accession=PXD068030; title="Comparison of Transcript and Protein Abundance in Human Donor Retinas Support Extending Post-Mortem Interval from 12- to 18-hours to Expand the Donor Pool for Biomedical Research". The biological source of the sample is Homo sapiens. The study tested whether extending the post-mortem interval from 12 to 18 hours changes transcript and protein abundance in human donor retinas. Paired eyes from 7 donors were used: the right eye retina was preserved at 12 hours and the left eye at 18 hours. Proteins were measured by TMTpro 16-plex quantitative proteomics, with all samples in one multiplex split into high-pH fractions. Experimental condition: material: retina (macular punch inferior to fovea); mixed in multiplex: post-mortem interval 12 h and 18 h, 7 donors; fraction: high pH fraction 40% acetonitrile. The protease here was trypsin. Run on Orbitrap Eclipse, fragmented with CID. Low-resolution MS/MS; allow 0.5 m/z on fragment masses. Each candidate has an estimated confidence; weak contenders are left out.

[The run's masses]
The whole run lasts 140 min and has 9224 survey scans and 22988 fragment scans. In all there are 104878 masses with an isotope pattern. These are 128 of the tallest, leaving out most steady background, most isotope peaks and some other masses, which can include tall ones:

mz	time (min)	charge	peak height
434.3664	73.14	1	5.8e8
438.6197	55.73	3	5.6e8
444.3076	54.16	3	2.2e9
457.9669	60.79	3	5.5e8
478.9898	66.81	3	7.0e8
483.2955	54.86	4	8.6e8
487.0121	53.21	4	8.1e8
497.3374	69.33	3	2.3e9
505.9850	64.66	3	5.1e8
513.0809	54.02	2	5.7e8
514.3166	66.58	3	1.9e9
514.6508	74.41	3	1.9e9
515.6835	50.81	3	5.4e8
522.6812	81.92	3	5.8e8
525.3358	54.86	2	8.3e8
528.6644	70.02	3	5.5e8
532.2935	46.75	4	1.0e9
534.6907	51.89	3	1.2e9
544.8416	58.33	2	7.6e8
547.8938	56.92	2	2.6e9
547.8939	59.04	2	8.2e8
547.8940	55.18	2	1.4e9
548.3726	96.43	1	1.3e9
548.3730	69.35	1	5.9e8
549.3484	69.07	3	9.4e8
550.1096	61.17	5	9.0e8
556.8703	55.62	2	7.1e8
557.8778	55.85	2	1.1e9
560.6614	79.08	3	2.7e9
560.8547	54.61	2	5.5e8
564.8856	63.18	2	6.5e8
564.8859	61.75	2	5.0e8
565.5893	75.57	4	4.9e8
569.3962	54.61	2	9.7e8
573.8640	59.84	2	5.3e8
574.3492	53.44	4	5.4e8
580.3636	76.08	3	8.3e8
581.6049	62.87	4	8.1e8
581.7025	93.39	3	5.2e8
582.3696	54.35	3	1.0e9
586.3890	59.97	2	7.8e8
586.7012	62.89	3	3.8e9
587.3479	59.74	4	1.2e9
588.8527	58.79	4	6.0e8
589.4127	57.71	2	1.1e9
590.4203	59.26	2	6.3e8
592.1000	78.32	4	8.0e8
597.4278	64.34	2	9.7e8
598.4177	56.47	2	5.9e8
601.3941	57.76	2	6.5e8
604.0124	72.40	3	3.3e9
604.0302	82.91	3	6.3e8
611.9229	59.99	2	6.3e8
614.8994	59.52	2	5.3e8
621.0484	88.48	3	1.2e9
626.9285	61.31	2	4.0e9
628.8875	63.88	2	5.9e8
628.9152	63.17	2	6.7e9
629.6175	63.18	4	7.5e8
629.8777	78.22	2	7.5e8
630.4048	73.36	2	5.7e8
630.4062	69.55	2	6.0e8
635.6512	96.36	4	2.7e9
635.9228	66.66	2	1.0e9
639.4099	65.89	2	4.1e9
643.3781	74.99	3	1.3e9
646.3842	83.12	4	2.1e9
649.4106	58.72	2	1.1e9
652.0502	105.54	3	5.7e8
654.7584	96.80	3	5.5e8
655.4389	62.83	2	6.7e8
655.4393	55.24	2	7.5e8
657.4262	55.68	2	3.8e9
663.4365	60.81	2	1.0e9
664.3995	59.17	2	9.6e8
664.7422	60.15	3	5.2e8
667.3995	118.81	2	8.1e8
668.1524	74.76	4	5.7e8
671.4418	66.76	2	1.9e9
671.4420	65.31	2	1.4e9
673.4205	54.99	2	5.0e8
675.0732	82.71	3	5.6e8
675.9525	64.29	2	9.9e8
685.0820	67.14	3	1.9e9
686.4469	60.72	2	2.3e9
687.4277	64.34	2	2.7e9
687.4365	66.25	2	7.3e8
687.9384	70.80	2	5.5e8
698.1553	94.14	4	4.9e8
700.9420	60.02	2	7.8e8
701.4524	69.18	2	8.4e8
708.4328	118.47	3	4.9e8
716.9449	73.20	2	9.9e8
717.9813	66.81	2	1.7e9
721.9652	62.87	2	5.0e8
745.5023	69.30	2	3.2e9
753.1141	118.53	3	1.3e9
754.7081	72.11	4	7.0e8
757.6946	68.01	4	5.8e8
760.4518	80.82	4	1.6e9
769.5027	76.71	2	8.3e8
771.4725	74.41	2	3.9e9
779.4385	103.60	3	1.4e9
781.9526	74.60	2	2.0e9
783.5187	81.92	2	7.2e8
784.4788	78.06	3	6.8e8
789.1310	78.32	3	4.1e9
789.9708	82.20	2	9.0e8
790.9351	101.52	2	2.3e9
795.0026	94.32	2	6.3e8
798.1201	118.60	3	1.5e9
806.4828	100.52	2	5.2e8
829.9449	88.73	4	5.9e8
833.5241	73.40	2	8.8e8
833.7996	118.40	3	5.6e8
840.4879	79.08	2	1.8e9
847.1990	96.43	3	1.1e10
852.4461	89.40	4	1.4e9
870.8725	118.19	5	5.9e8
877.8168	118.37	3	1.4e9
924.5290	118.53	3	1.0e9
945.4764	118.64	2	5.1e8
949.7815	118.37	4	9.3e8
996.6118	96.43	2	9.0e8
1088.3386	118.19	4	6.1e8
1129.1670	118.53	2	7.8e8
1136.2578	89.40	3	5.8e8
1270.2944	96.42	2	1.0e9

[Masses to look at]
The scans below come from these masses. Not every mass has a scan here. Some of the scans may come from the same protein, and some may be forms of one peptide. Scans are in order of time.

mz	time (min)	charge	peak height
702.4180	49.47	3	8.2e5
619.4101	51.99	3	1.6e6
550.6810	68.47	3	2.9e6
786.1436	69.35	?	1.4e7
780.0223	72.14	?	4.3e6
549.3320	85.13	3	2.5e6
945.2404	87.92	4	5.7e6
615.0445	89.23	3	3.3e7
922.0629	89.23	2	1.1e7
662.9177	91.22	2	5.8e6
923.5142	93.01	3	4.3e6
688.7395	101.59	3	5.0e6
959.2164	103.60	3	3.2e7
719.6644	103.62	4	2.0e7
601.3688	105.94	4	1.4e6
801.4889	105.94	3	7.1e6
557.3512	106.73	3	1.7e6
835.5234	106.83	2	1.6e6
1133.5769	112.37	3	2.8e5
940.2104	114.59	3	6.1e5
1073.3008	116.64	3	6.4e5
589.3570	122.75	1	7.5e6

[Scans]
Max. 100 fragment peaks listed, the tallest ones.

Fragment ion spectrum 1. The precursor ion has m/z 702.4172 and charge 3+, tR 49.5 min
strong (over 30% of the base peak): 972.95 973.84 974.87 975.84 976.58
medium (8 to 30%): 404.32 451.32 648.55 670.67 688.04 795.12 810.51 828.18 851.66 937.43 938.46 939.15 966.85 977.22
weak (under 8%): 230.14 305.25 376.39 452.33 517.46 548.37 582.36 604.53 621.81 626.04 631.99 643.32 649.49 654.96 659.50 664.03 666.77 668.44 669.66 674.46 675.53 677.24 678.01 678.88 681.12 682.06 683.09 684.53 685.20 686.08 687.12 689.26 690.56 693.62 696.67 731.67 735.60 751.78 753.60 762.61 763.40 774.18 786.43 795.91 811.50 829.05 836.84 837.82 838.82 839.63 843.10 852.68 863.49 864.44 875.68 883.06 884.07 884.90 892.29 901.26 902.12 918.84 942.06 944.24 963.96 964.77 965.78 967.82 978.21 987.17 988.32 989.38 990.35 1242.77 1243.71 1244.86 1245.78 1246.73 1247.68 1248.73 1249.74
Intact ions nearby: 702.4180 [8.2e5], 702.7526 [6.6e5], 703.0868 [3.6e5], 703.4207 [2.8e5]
Proposed peptide: [TMTpro]-VISMQK[TMTpro]GGNMK[TMTpro] (confidence 0.99)
Ion assignments: y1 (451.32), y5 (810.51), y6 (1242.77), y7^2 (686.08), y9^2 (795.12), y10^2 (851.66), b1 (404.32), b2 (517.46), b3 (604.53), b5 (863.49), b6^2 (648.55), b9^2 (762.61), b10^2 (828.18), a1 (376.39), y1 M+1 (452.33), y5 M+1 (811.50)

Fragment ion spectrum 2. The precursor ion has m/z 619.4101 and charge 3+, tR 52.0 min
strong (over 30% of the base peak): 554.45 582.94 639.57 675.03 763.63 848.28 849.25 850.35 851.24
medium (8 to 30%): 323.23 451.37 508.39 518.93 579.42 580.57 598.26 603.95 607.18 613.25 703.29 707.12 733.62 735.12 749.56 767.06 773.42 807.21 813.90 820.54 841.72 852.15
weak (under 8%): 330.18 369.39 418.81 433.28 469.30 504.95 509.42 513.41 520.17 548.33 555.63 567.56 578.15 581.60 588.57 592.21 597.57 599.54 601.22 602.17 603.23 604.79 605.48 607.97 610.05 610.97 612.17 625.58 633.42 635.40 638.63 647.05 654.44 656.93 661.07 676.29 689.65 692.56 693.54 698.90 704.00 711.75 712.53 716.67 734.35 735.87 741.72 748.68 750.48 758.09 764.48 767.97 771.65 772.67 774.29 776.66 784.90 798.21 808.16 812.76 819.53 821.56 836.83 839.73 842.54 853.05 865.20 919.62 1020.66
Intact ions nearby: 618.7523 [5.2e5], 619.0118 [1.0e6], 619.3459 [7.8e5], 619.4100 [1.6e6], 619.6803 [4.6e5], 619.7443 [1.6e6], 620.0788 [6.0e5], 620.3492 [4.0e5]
Proposed peptide: [TMTpro]-K[TMTpro]VTVAGLAGK[TMTpro] (confidence 0.99)
Ion assignments: y1 (451.37), y2 (508.39), y3 (579.42), y4 (692.56), y5 (749.56), y6 (820.54), y8 (1020.66), b4^2 (518.93), b5^2 (554.45), b6^2 (582.94), b7^2 (639.57), b8^2 (675.03), b9^2 (703.29), y2 M+1 (509.42), y3 M+1 (580.57), y5 M+1 (750.48), y6 M+1 (821.56)

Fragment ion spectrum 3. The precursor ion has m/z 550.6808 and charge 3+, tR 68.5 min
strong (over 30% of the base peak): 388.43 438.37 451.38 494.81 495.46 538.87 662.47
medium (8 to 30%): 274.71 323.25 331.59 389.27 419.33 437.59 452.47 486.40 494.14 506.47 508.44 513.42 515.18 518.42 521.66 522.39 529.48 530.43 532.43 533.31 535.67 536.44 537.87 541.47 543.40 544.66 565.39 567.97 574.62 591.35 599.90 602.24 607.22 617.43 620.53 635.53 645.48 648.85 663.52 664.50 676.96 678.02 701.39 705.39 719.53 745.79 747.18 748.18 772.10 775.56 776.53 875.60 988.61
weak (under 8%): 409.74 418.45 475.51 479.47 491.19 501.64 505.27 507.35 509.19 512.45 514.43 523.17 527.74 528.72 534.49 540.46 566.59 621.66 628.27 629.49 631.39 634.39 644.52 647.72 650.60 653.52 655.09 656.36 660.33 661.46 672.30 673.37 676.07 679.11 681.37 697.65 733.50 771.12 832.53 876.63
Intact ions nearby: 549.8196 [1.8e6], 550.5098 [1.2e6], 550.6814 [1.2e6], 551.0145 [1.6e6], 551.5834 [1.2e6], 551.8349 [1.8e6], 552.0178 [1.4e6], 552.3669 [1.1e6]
Proposed peptide: [TMTpro]-VMQIVINPK[TMTpro] (confidence 0.99)
Ion assignments: y1 (451.38), y3 (662.47), y4 (775.56), y4^2 (388.43), b4 (776.53), b5 (875.60), b6 (988.61), b6^2 or y6^2 (494.81), b3-18 or y3-17 (645.48), y1 M+1 (452.47), b5 M+1 (876.63)

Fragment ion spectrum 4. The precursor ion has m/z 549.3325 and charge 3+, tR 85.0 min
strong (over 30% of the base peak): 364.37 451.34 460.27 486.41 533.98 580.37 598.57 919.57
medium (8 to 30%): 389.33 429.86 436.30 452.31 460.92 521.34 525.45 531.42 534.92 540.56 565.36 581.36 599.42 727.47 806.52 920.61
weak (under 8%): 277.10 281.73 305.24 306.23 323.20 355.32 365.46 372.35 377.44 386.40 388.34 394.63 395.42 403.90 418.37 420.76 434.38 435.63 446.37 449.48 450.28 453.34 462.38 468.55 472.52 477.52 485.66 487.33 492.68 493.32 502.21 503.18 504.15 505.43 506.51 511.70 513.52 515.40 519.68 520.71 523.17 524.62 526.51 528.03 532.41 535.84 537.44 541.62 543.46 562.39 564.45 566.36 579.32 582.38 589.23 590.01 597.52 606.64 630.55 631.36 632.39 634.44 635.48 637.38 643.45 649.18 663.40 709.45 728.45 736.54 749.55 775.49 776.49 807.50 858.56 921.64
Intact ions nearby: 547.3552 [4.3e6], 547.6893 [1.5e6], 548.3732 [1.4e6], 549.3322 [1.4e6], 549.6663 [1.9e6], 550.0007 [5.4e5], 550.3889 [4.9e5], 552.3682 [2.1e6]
Proposed peptide: [TMTpro]-LFPSGLFEK[TMTpro] (confidence 0.99)
Ion assignments: y1 (451.34), y2 (580.37), y3 (727.47), y3^2 (364.37), y4^2 (420.76), b1 (418.37), b2 (565.36), b4 (749.55), b5 (806.52), b6 (919.57), b6^2 (460.27), b7^2 (533.98), b8^2 (598.57), y2-18 (562.39), y1 M+1 (452.31), b2 M+1 (566.36), y2 M+1 (581.36), y3 M+1 (728.45), b5 M+1 (807.50), b6 M+1 (920.61)

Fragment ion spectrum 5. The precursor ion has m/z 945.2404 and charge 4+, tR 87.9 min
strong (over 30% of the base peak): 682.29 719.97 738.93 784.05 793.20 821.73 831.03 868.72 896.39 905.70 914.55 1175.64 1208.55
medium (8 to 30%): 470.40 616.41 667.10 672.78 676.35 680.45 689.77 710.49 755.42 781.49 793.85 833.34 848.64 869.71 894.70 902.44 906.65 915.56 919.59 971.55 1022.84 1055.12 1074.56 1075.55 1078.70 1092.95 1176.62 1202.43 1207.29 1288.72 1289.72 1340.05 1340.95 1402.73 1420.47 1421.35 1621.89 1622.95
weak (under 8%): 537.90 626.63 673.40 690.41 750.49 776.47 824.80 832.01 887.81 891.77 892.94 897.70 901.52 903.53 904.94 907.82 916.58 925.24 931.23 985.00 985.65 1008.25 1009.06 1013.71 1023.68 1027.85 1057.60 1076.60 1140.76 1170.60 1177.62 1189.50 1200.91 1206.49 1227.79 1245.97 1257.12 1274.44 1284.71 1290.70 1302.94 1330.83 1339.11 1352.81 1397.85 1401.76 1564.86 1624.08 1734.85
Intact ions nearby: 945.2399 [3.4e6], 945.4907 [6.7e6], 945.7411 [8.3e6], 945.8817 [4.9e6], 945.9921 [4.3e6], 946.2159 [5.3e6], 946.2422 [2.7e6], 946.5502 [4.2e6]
Proposed peptide: [TMTpro]-SK[TMTpro]DYEFMWNPHLGYILTC[Carbamidomethyl]PSNLGTGLR (confidence 0.99)
Ion assignments: y6 (616.41), y9 (914.55), y10 (1074.56), y10^2 (537.90), y11 (1175.64), y12 (1288.72), y13 (1401.76), y14 (1564.86), y15 (1621.89), y16 (1734.85), y18^2 (985.00), y24^2 (1420.47), b3^2 (470.40), b7^2 (755.42), b8^2 (848.64), b9^2 (905.70), b11^2 (1022.84), b13^3 (738.93), b14^3 (793.20), b15^3 (831.03), b17^2 (1352.81), b17^3 (902.44), b21^3 (1055.12), b22^3 (1092.95), y10-17 (1057.60), y9 M+1 (915.56), y10 M+1 (1075.55), y11 M+1 (1176.62), y12 M+1 (1289.72), y15 M+1 (1622.95)

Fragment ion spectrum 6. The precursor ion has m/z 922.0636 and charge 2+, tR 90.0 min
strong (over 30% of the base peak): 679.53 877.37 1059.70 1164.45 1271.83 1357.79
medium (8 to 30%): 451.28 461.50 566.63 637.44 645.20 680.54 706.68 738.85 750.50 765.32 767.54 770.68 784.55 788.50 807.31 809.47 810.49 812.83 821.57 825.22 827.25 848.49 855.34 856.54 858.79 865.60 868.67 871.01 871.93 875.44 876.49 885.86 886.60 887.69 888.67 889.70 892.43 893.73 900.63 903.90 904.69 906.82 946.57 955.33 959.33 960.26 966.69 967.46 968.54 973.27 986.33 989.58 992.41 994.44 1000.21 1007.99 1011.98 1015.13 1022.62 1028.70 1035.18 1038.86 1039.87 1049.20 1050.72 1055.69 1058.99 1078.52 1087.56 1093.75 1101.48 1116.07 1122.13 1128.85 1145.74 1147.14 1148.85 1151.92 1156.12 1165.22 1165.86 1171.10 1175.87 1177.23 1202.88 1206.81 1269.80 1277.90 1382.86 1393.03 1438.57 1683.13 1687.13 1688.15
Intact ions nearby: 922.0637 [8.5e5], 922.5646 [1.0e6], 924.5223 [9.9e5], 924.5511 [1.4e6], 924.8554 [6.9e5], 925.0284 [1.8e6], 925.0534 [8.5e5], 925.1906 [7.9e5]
Proposed peptide: [TMTpro]-GVLTLSFALADK[TMTpro] (confidence 0.90)
Ion assignments: y1 (451.28), y3 (637.44), y4 (750.50), y5 (821.57), y7 (1055.69), y9 (1269.80), y10 (1382.86), b2 (461.50), b5 (788.50), b7 (1022.62), b8 (1093.75), b9 (1206.81), b10 (1277.90), b11 (1393.03), b5-18 (770.68)

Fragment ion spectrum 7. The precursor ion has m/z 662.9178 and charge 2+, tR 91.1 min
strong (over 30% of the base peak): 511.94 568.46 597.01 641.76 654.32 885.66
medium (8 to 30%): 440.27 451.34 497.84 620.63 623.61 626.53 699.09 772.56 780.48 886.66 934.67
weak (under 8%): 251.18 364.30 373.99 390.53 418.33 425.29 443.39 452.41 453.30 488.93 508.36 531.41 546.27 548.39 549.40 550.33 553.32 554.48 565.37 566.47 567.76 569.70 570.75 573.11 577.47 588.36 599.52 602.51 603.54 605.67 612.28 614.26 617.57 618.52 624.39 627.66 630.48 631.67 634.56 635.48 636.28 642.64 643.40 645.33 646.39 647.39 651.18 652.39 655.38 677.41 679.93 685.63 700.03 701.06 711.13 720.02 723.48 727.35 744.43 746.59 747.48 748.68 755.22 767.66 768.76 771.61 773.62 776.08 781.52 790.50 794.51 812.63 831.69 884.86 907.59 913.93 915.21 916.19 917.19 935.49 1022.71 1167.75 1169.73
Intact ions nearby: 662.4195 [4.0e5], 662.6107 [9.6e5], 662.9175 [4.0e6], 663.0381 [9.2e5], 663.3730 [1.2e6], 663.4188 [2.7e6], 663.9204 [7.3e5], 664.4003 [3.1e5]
Proposed peptide: [TMTpro]-ILAGILHLGN (confidence 0.90); alternatively [TMTpro]-LLAGILHLGN (confidence 0.05)
The I/L forms fit the peaks equally well.
Ion assignments (best match): y4 (440.27), y5 (553.32), y7 (723.48), y8 (794.51), y9 (907.59), b1 (418.33), b2 (531.41), b3 (602.51), b5 (772.56), b6 (885.66), b7 (1022.71), b7^2 (511.94), b8^2 (568.46), b9^2 (597.01), precursor-18^2 (654.32), b3 M+1 (603.54), b5 M+1 (773.62), b6 M+1 (886.66)

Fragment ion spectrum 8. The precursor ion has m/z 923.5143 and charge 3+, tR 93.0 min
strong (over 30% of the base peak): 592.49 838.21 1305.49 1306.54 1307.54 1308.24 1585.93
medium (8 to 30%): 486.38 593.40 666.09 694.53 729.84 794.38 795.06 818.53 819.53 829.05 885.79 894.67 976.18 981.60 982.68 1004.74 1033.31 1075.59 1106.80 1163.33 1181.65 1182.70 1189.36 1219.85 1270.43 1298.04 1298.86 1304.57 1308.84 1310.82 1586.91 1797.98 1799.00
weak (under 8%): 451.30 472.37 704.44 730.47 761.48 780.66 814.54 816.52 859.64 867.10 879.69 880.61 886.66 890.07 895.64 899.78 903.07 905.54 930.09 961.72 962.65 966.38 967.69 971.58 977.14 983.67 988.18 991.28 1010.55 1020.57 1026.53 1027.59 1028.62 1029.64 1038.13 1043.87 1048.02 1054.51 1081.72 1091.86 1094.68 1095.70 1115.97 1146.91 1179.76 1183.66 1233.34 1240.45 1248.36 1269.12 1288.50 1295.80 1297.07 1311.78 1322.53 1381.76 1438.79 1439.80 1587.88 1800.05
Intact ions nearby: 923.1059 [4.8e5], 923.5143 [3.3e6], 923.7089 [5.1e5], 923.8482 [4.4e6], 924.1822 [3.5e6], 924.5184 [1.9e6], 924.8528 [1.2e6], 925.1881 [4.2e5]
Proposed peptide: [TMTpro]-SFK[TMTpro]PDFGAESIYGGFLLGVR (confidence 0.99)
Ion assignments: y6 (704.44), y7 (761.48), y8 (818.53), y9 (981.60), y10 (1094.68), y11 (1181.65), y12 (1310.82), y13 (1381.76), y14 (1438.79), y15 (1585.93), y17 (1797.98), y19^2 (1189.36), b3 (971.58), b3^2 (486.38), b5^2 (592.49), b6^2 (666.09), b7^2 (694.53), b8^2 (729.84), b9^2 (794.38), b10^2 (838.21), b11^2 (894.67), b12^2 (976.18), b13^2 (1004.74), b14^2 (1033.31), b16^2 (1163.33), b17^2 (1219.85), b18^2 (1248.36), b19^2 (1298.04), b10-18^2 (829.05), b11-18^2 (885.79), b15^2 or y18-18^2 (1106.80), y8 M+1 (819.53), y9 M+1 (982.68), y11 M+1 (1182.70), y12 M+1 (1311.78), y14 M+1 (1439.80), y15 M+1 (1586.91), y17 M+1 (1799.00)

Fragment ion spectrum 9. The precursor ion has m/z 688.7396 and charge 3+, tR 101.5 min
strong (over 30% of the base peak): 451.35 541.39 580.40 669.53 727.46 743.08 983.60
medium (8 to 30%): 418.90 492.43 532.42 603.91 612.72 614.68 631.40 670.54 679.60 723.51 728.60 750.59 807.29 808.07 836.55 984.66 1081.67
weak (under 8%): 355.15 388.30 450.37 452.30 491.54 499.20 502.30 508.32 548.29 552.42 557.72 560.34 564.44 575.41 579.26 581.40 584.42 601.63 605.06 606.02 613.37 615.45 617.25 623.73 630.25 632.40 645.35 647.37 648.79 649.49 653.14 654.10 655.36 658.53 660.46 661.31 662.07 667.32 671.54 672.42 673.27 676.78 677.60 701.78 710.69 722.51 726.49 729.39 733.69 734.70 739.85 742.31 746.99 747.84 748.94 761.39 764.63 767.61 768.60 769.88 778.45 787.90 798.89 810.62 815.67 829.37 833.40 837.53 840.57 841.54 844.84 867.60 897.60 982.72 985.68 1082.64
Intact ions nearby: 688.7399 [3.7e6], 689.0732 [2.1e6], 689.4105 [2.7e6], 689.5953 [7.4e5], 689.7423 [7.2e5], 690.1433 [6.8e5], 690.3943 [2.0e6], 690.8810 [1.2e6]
Relative to scan 4, the neutral mass is about 418.22 Da heavier. The peaks in common include that scan's y1, y2 and y3. Shifted by that mass, divided by the ion's charge: that scan's b1 to 836.55 (b5 here), b2 to 983.60 (b6 here), b6^2 to 669.53 (b10^2 here), b7^2 to 743.08 (b11^2 here), b8^2 to 807.29 (b12^2 here).
Proposed peptide: [TMTpro]-AIAYLFPSGLFEK[TMTpro] (confidence 0.99)
Ion assignments: y1 (451.35), y2 (580.40), y3 (727.46), y4 (840.57), y5 (897.60), y7 (1081.67), y8^2 (614.68), b3 (560.34), b4 (723.51), b5 (836.55), b5^2 (418.90), b6 (983.60), b6^2 (492.43), b9^2 (612.72), b10^2 (669.53), b11^2 (743.08), b12^2 (807.29), b9-18^2 (603.91), y1 M+1 (452.30), y2 M+1 (581.40), y3 M+1 (728.60), b5 M+1 (837.53), y4 M+1 (841.54), y7 M+1 (1082.64)

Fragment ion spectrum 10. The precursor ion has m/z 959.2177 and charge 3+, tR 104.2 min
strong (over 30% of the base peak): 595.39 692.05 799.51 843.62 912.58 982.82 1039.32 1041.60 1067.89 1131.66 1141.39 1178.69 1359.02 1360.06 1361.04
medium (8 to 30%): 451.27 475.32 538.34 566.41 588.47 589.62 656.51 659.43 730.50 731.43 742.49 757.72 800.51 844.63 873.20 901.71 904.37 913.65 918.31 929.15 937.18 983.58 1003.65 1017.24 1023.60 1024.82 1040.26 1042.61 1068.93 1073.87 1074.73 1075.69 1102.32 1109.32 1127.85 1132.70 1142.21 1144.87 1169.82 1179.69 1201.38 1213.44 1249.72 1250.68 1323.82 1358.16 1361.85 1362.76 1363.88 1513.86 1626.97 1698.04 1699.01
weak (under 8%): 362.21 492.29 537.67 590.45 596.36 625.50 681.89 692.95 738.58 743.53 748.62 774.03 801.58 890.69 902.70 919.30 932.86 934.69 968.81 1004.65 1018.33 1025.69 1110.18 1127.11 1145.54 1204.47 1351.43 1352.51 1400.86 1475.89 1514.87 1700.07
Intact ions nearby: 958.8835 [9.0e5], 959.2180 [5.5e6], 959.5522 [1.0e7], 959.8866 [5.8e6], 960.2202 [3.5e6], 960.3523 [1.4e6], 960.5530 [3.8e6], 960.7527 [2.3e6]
Proposed peptide: [TMTpro]-GLIAAIC[Carbamidomethyl]AGPTALLAHEIGFGSK[TMTpro] (confidence 0.99)
Ion assignments: y1 (451.27), y2 (538.34), y3 (595.39), y4 (742.49), y5 (799.51), y6 (912.58), y7 (1041.60), y8 (1178.69), y9 (1249.72), y10 (1362.76), y10^2 (681.89), y11 (1475.89), y11^2 (738.58), y12^2 (774.03), y14^2 (873.20), y15^2 (901.71), y16^2 (937.18), y17^2 (1017.24), y18^2 (1073.87), y19^2 (1109.32), y20^2 (1144.87), y21^2 (1201.38), b1 (362.21), b2 (475.32), b3 (588.47), b4 (659.43), b5 (730.50), b6 (843.62), b7 (1003.65), b8 (1074.73), b9 (1131.66), b12 (1400.86), b13 (1513.86), b14 (1626.97), b15 (1698.04), b16^2 (918.31), b17^2 (982.82), b18^2 (1039.32), b19^2 (1067.89), b20^2 (1141.39), b21^2 (1169.82), b22^2 (1213.44), y7-18 (1023.60), b11-18^2 (656.51), b12-18^2 (692.05), b13-18^2 (748.62), b13^2 or y20-18^3 (757.72), y3 M+1 (596.36), b5 M+1 (731.43), y4 M+1 (743.53), y5 M+1 (800.51), b6 M+1 (844.63), y6 M+1 (913.65), b7 M+1 (1004.65), y7 M+1 (1042.61), b8 M+1 (1075.69), b9 M+1 (1132.70), y8 M+1 (1179.69), y9 M+1 (1250.68), y10 M+1 (1363.88), b13 M+1 (1514.87), b15 M+1 (1699.01)

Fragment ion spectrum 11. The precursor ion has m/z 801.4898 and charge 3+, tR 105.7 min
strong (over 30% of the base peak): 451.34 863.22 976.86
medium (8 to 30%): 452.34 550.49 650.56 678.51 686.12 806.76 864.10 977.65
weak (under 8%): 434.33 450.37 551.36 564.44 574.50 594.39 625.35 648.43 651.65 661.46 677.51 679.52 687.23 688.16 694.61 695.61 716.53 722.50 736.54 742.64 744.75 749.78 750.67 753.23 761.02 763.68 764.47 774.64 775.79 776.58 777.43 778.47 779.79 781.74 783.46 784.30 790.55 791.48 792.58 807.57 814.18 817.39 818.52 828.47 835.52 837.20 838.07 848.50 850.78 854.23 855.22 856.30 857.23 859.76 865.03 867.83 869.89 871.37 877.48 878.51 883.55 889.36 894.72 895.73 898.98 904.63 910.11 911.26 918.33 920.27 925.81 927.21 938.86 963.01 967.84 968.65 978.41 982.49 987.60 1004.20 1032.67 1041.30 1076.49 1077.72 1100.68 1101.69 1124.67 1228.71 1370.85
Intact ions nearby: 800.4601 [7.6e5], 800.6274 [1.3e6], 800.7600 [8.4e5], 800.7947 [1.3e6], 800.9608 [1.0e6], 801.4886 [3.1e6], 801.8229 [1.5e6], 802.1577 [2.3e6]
Proposed peptide: [TMTpro]-ETLEPLIQAAQLLQVK[TMTpro] (confidence 0.99)
Ion assignments: y1 (451.34), y2 (550.49), y3 (678.51), y4 (791.48), y5 (904.63), b4 (777.43), b6 (987.60), b7 (1100.68), b9^2 (650.56), b10^2 (686.12), b12^2 (806.76), b13^2 (863.22), b14^2 (927.21), b15^2 (976.86), y1 M+1 (452.34), y2 M+1 (551.36), y3 M+1 (679.52), b4 M+1 (778.47), y4 M+1 (792.58), b7 M+1 (1101.69)

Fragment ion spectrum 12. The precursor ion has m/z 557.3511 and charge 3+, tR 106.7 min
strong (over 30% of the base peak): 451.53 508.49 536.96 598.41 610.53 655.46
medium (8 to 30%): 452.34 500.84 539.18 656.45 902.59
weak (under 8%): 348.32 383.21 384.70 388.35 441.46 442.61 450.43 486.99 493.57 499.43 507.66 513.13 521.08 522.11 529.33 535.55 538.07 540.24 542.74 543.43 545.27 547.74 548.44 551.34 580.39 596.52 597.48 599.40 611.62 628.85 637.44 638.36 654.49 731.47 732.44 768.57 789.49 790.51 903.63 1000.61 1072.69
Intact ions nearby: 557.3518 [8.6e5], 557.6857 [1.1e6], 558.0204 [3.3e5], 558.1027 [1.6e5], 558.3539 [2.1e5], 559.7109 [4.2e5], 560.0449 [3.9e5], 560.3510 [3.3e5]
Proposed peptide: [TMTpro]-ELLELLGFK[TMTpro] (confidence 0.99)
Ion assignments: y2 (598.41), y3 (655.46), y4 (768.57), y4^2 (384.70), b4 (789.49), b5 (902.59), b6^2 (508.49), b7 (1072.69), b7^2 (536.96), b8^2 (610.53), y3-18 (637.44), b2-18 (529.33), b6-18^2 (499.43), y1 or b5^2 (451.53), y2 M+1 (599.40), y3-18 M+1 (638.36), y3 M+1 (656.45), b4 M+1 (790.51), b5 M+1 (903.63)

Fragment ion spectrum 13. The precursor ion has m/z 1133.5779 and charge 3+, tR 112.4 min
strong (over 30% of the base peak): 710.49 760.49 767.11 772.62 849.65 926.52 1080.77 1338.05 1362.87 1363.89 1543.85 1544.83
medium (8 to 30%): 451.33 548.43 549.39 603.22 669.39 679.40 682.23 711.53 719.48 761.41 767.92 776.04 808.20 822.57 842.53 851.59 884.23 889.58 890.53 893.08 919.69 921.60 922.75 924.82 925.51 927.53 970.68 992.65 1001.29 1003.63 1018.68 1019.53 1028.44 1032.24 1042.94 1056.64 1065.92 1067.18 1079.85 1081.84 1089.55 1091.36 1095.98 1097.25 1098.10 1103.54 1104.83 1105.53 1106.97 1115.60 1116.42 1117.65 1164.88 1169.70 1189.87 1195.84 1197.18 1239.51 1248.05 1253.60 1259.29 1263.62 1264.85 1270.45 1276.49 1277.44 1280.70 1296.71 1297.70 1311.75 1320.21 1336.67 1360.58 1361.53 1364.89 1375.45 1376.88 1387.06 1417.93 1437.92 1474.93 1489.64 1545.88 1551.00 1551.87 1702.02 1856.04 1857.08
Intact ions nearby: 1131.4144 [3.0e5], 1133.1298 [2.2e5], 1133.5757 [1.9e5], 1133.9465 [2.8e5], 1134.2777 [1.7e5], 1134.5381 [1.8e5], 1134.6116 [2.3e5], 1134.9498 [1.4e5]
Proposed peptide: [TMTpro]-SVLFAVASALVNC[Carbamidomethyl]TNSYDYEEPDPK[TMTpro] isolated at M+1 (confidence 0.80); alternatively [TMTpro]-SVLFAVASALVNC[Carbamidomethyl]TN[Deamidated]SYDYEEPDPK[TMTpro] (confidence 0.05)
A deamidated peptide is hard to tell from a heavier isotope of the unmodified one.
Ion assignments (best match): y1 (451.33), y2 (548.43), y4 (760.49), y5 (889.58), y8 (1296.71), b5 (822.57), b6 (921.60), b7 (992.65), b11 (1362.87), b15^2 (926.52), y14^2 or y6 (1018.68), y4 M+1 (761.41), y5 M+1 (890.53), b6 M+1 (922.75), y8 M+1 (1297.70), b11 M+1 (1363.89)

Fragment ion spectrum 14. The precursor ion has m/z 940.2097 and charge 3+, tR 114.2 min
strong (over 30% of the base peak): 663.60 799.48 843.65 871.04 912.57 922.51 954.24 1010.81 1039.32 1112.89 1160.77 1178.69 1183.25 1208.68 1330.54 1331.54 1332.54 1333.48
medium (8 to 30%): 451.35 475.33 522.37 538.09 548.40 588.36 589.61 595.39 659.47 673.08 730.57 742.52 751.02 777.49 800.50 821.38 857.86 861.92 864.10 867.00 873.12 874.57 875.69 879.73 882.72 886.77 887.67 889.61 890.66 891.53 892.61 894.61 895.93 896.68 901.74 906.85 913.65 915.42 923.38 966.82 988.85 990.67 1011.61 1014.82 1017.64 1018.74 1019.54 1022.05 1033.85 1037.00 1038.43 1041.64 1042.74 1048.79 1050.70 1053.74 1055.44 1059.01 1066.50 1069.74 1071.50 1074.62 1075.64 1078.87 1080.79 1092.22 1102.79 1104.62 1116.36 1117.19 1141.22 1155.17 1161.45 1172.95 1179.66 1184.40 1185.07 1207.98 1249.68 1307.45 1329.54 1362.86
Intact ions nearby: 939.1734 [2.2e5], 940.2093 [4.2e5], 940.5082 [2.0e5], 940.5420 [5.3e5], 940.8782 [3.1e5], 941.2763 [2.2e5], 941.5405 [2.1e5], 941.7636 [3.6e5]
Relative to scan 10, this peptide measures about 57.02 Da lighter. The peaks in common include scan 10's y5, y6, y7, y8, y9, y10, y14^2 and y15^2. Shifted by that mass, divided by the ion's charge: scan 10's b8 to 1017.64, b9 to 1074.62, b16^2 to 889.61, b17^2 to 954.24, b18^2 to 1010.81.
Proposed peptide: [TMTpro]-GLIAAICAGPTALLAHEIGFGSK[TMTpro] (confidence 0.99)
Ion assignments: y1 (451.35), y3 (595.39), y4 (742.52), y5 (799.48), y6 (912.57), y7 (1041.64), y8 (1178.69), y9 (1249.68), y10 (1362.86), y14^2 (873.12), y15^2 (901.74), y17^2 (988.85), y19^2 (1080.79), y20^2 (1116.36), y21^2 (1172.95), b2 (475.33), b3 (588.36), b4 (659.47), b5 (730.57), b6 (843.65), b8 (1017.64), b9 (1074.62), b16^2 (889.61), b17^2 (954.24), b18^2 (1010.81), b19^2 (1039.32), b20^2 (1112.89), b21^2 (1141.22), y6-18 (894.61), b12-18^2 (663.60), y5 M+1 (800.50), y6 M+1 (913.65), y7 M+1 (1042.74), b9 M+1 (1075.64), y8 M+1 (1179.66)

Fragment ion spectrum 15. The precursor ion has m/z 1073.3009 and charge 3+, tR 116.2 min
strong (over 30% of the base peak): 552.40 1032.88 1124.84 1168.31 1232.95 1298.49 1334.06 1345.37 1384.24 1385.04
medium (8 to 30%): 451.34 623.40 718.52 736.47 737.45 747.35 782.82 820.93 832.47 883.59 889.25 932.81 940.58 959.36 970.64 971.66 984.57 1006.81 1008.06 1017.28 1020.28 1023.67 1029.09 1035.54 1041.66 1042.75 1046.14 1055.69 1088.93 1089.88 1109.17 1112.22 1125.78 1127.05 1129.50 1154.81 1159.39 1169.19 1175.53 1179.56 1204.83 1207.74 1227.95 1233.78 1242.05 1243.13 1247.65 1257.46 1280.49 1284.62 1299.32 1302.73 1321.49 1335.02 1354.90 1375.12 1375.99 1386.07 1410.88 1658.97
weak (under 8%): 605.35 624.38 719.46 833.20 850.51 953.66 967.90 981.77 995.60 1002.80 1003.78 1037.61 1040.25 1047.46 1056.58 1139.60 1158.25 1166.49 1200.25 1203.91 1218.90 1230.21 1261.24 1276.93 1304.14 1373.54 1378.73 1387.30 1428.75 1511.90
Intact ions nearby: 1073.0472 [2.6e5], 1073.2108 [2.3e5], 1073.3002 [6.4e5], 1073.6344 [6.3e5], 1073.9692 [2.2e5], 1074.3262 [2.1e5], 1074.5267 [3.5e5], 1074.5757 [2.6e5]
Proposed peptide: [TMTpro]-VLDK[TMTpro]DGVSAAVISAELASFLATK[TMTpro] (confidence 0.99)
Ion assignments: y1 (451.34), y2 (552.40), y3 (623.40), y4 (736.47), y5 (883.59), y6 (970.64), y7 (1041.66), y8 (1154.81), y10 (1354.90), y18^2 (1020.28), b11^2 (832.47), b12^2 (889.25), b13^2 (932.81), b15^2 (1032.88), b17^2 (1124.84), b18^2 (1168.31), b19^2 (1242.05), b20^2 (1298.49), b21^2 (1334.06), b22^2 (1384.24), y3-18 (605.35), y4-18 (718.52), y6-17 (953.66), b18-18^2 (1159.39), b19-18^2 (1232.95), y7-18 or b15-18^2 (1023.67), y3 M+1 (624.38), y4 M+1 (737.45), y6 M+1 (971.66), y7 M+1 (1042.75)

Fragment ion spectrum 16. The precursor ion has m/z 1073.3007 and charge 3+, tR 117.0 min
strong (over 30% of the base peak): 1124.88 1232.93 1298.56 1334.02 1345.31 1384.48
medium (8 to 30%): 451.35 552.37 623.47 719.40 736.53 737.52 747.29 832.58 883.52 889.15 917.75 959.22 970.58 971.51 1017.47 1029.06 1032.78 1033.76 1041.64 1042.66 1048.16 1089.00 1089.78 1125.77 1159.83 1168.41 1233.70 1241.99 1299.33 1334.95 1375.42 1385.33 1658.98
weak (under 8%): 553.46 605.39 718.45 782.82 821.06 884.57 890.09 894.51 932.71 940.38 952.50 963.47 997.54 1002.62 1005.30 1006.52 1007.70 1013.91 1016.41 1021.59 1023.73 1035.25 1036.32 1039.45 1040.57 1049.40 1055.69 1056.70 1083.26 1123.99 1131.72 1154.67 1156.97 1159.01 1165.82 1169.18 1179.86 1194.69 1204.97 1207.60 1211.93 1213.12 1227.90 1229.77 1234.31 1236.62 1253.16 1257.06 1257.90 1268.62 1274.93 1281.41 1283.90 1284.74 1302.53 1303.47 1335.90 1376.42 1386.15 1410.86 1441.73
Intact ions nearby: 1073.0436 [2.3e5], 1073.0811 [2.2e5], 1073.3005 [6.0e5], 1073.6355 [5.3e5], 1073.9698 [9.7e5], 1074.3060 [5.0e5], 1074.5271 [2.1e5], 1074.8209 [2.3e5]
The same precursor as scan 15. Recurring here: scan 15's y1, y2, y3, y4, y5, y6, y7 and y8.
Proposed peptide: [TMTpro]-VLDK[TMTpro]DGVSAAVISAELASFLATK[TMTpro] (confidence 0.99)
Ion assignments: y1 (451.35), y2 (552.37), y3 (623.47), y4 (736.53), y5 (883.52), y6 (970.58), y7 (1041.64), y8 (1154.67), y9 (1283.90), b5 (1179.86), b11^2 (832.58), b12^2 (889.15), b13^2 (932.71), b15^2 (1032.78), b16^2 (1089.00), b17^2 (1124.88), b18^2 (1168.41), b19^2 (1241.99), b20^2 (1298.56), b21^2 (1334.02), b22^2 (1384.48), y3-18 (605.39), y4-18 (718.45), y4-17 (719.40), b14-18^2 (959.22), b19-18^2 (1232.93), b22-18^2 (1375.42), y2 M+1 (553.46), y4 M+1 (737.52), y5 M+1 (884.57), y6 M+1 (971.51), y7 M+1 (1042.66)

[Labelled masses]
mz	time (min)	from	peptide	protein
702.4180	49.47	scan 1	[TMTpro]-VISMQK[TMTpro]GGNMK[TMTpro]	CKB
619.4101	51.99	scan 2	[TMTpro]-K[TMTpro]VTVAGLAGK[TMTpro]	PARK7
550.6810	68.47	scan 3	[TMTpro]-VMQIVINPK[TMTpro]	COPB2
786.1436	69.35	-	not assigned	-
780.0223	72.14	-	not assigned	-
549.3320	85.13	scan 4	[TMTpro]-LFPSGLFEK[TMTpro]	MRPS9
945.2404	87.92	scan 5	[TMTpro]-SK[TMTpro]DYEFMWNPHLGYILTC[Carbamidomethyl]PSNLGTGLR	CKB
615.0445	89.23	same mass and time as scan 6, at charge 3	[TMTpro]-GVLTLSFALADK[TMTpro]	PGM2
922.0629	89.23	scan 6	[TMTpro]-GVLTLSFALADK[TMTpro]	PGM2
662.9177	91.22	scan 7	[TMTpro]-ILAGILHLGN	MYO5A (or a close relative)
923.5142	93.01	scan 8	[TMTpro]-SFK[TMTpro]PDFGAESIYGGFLLGVR	COPB2
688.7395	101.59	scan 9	[TMTpro]-AIAYLFPSGLFEK[TMTpro]	MRPS9
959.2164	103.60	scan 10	[TMTpro]-GLIAAIC[Carbamidomethyl]AGPTALLAHEIGFGSK[TMTpro]	PARK7
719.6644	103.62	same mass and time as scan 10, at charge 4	[TMTpro]-GLIAAIC[Carbamidomethyl]AGPTALLAHEIGFGSK[TMTpro]	PARK7
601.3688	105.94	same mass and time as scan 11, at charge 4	[TMTpro]-ETLEPLIQAAQLLQVK[TMTpro]	MYO5A
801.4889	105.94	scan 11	[TMTpro]-ETLEPLIQAAQLLQVK[TMTpro]	MYO5A
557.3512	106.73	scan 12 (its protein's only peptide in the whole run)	[TMTpro]-ELLELLGFK[TMTpro]	GSTCD (rests on one peptide)
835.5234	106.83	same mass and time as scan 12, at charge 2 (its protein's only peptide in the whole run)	[TMTpro]-ELLELLGFK[TMTpro]	GSTCD (rests on one peptide)
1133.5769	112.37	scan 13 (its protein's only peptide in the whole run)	[TMTpro]-SVLFAVASALVNC[Carbamidomethyl]TNSYDYEEPDPK[TMTpro] isolated at M+1 (uncertain)	UNC45A (rests on one peptide)
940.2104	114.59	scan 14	[TMTpro]-GLIAAICAGPTALLAHEIGFGSK[TMTpro]	PARK7
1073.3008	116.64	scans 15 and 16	[TMTpro]-VLDK[TMTpro]DGVSAAVISAELASFLATK[TMTpro]	PGM2
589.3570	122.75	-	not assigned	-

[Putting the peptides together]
- Scans 1 and 5: 2 peptides of Creatine kinase B-type (CKB, P12277). These scans cover residues 237-247 and 266-292 of its 381 residues.
- Scans 2, 10 and 14: 2 peptides of Parkinson disease protein 7 (PARK7, Q99497). These scans cover residues 32-41 and 100-122 of its 189 residues.
- Scans 3 and 8: 2 peptides of Coatomer subunit beta' (COPB2, P35606). These scans cover residues 145-153 and 423-442 of its 906 residues.
- Scans 4 and 9: 2 peptides of Small ribosomal subunit protein uS9m (MRPS9, P82933). These scans cover residues 107-119 of its 396 residues.
- Scans 6, 15 and 16: 2 peptides of Phosphopentomutase (PGM2, Q96G03). These scans cover residues 301-312 and 435-457 of its 612 residues.
- Scans 7 and 11: 2 peptides of Unconventional myosin-Va (MYO5A, Q9Y4I1). These scans cover residues 328-337 and 1742-1757 of its 1855 residues. 1 of the peptides could also come from a close relative.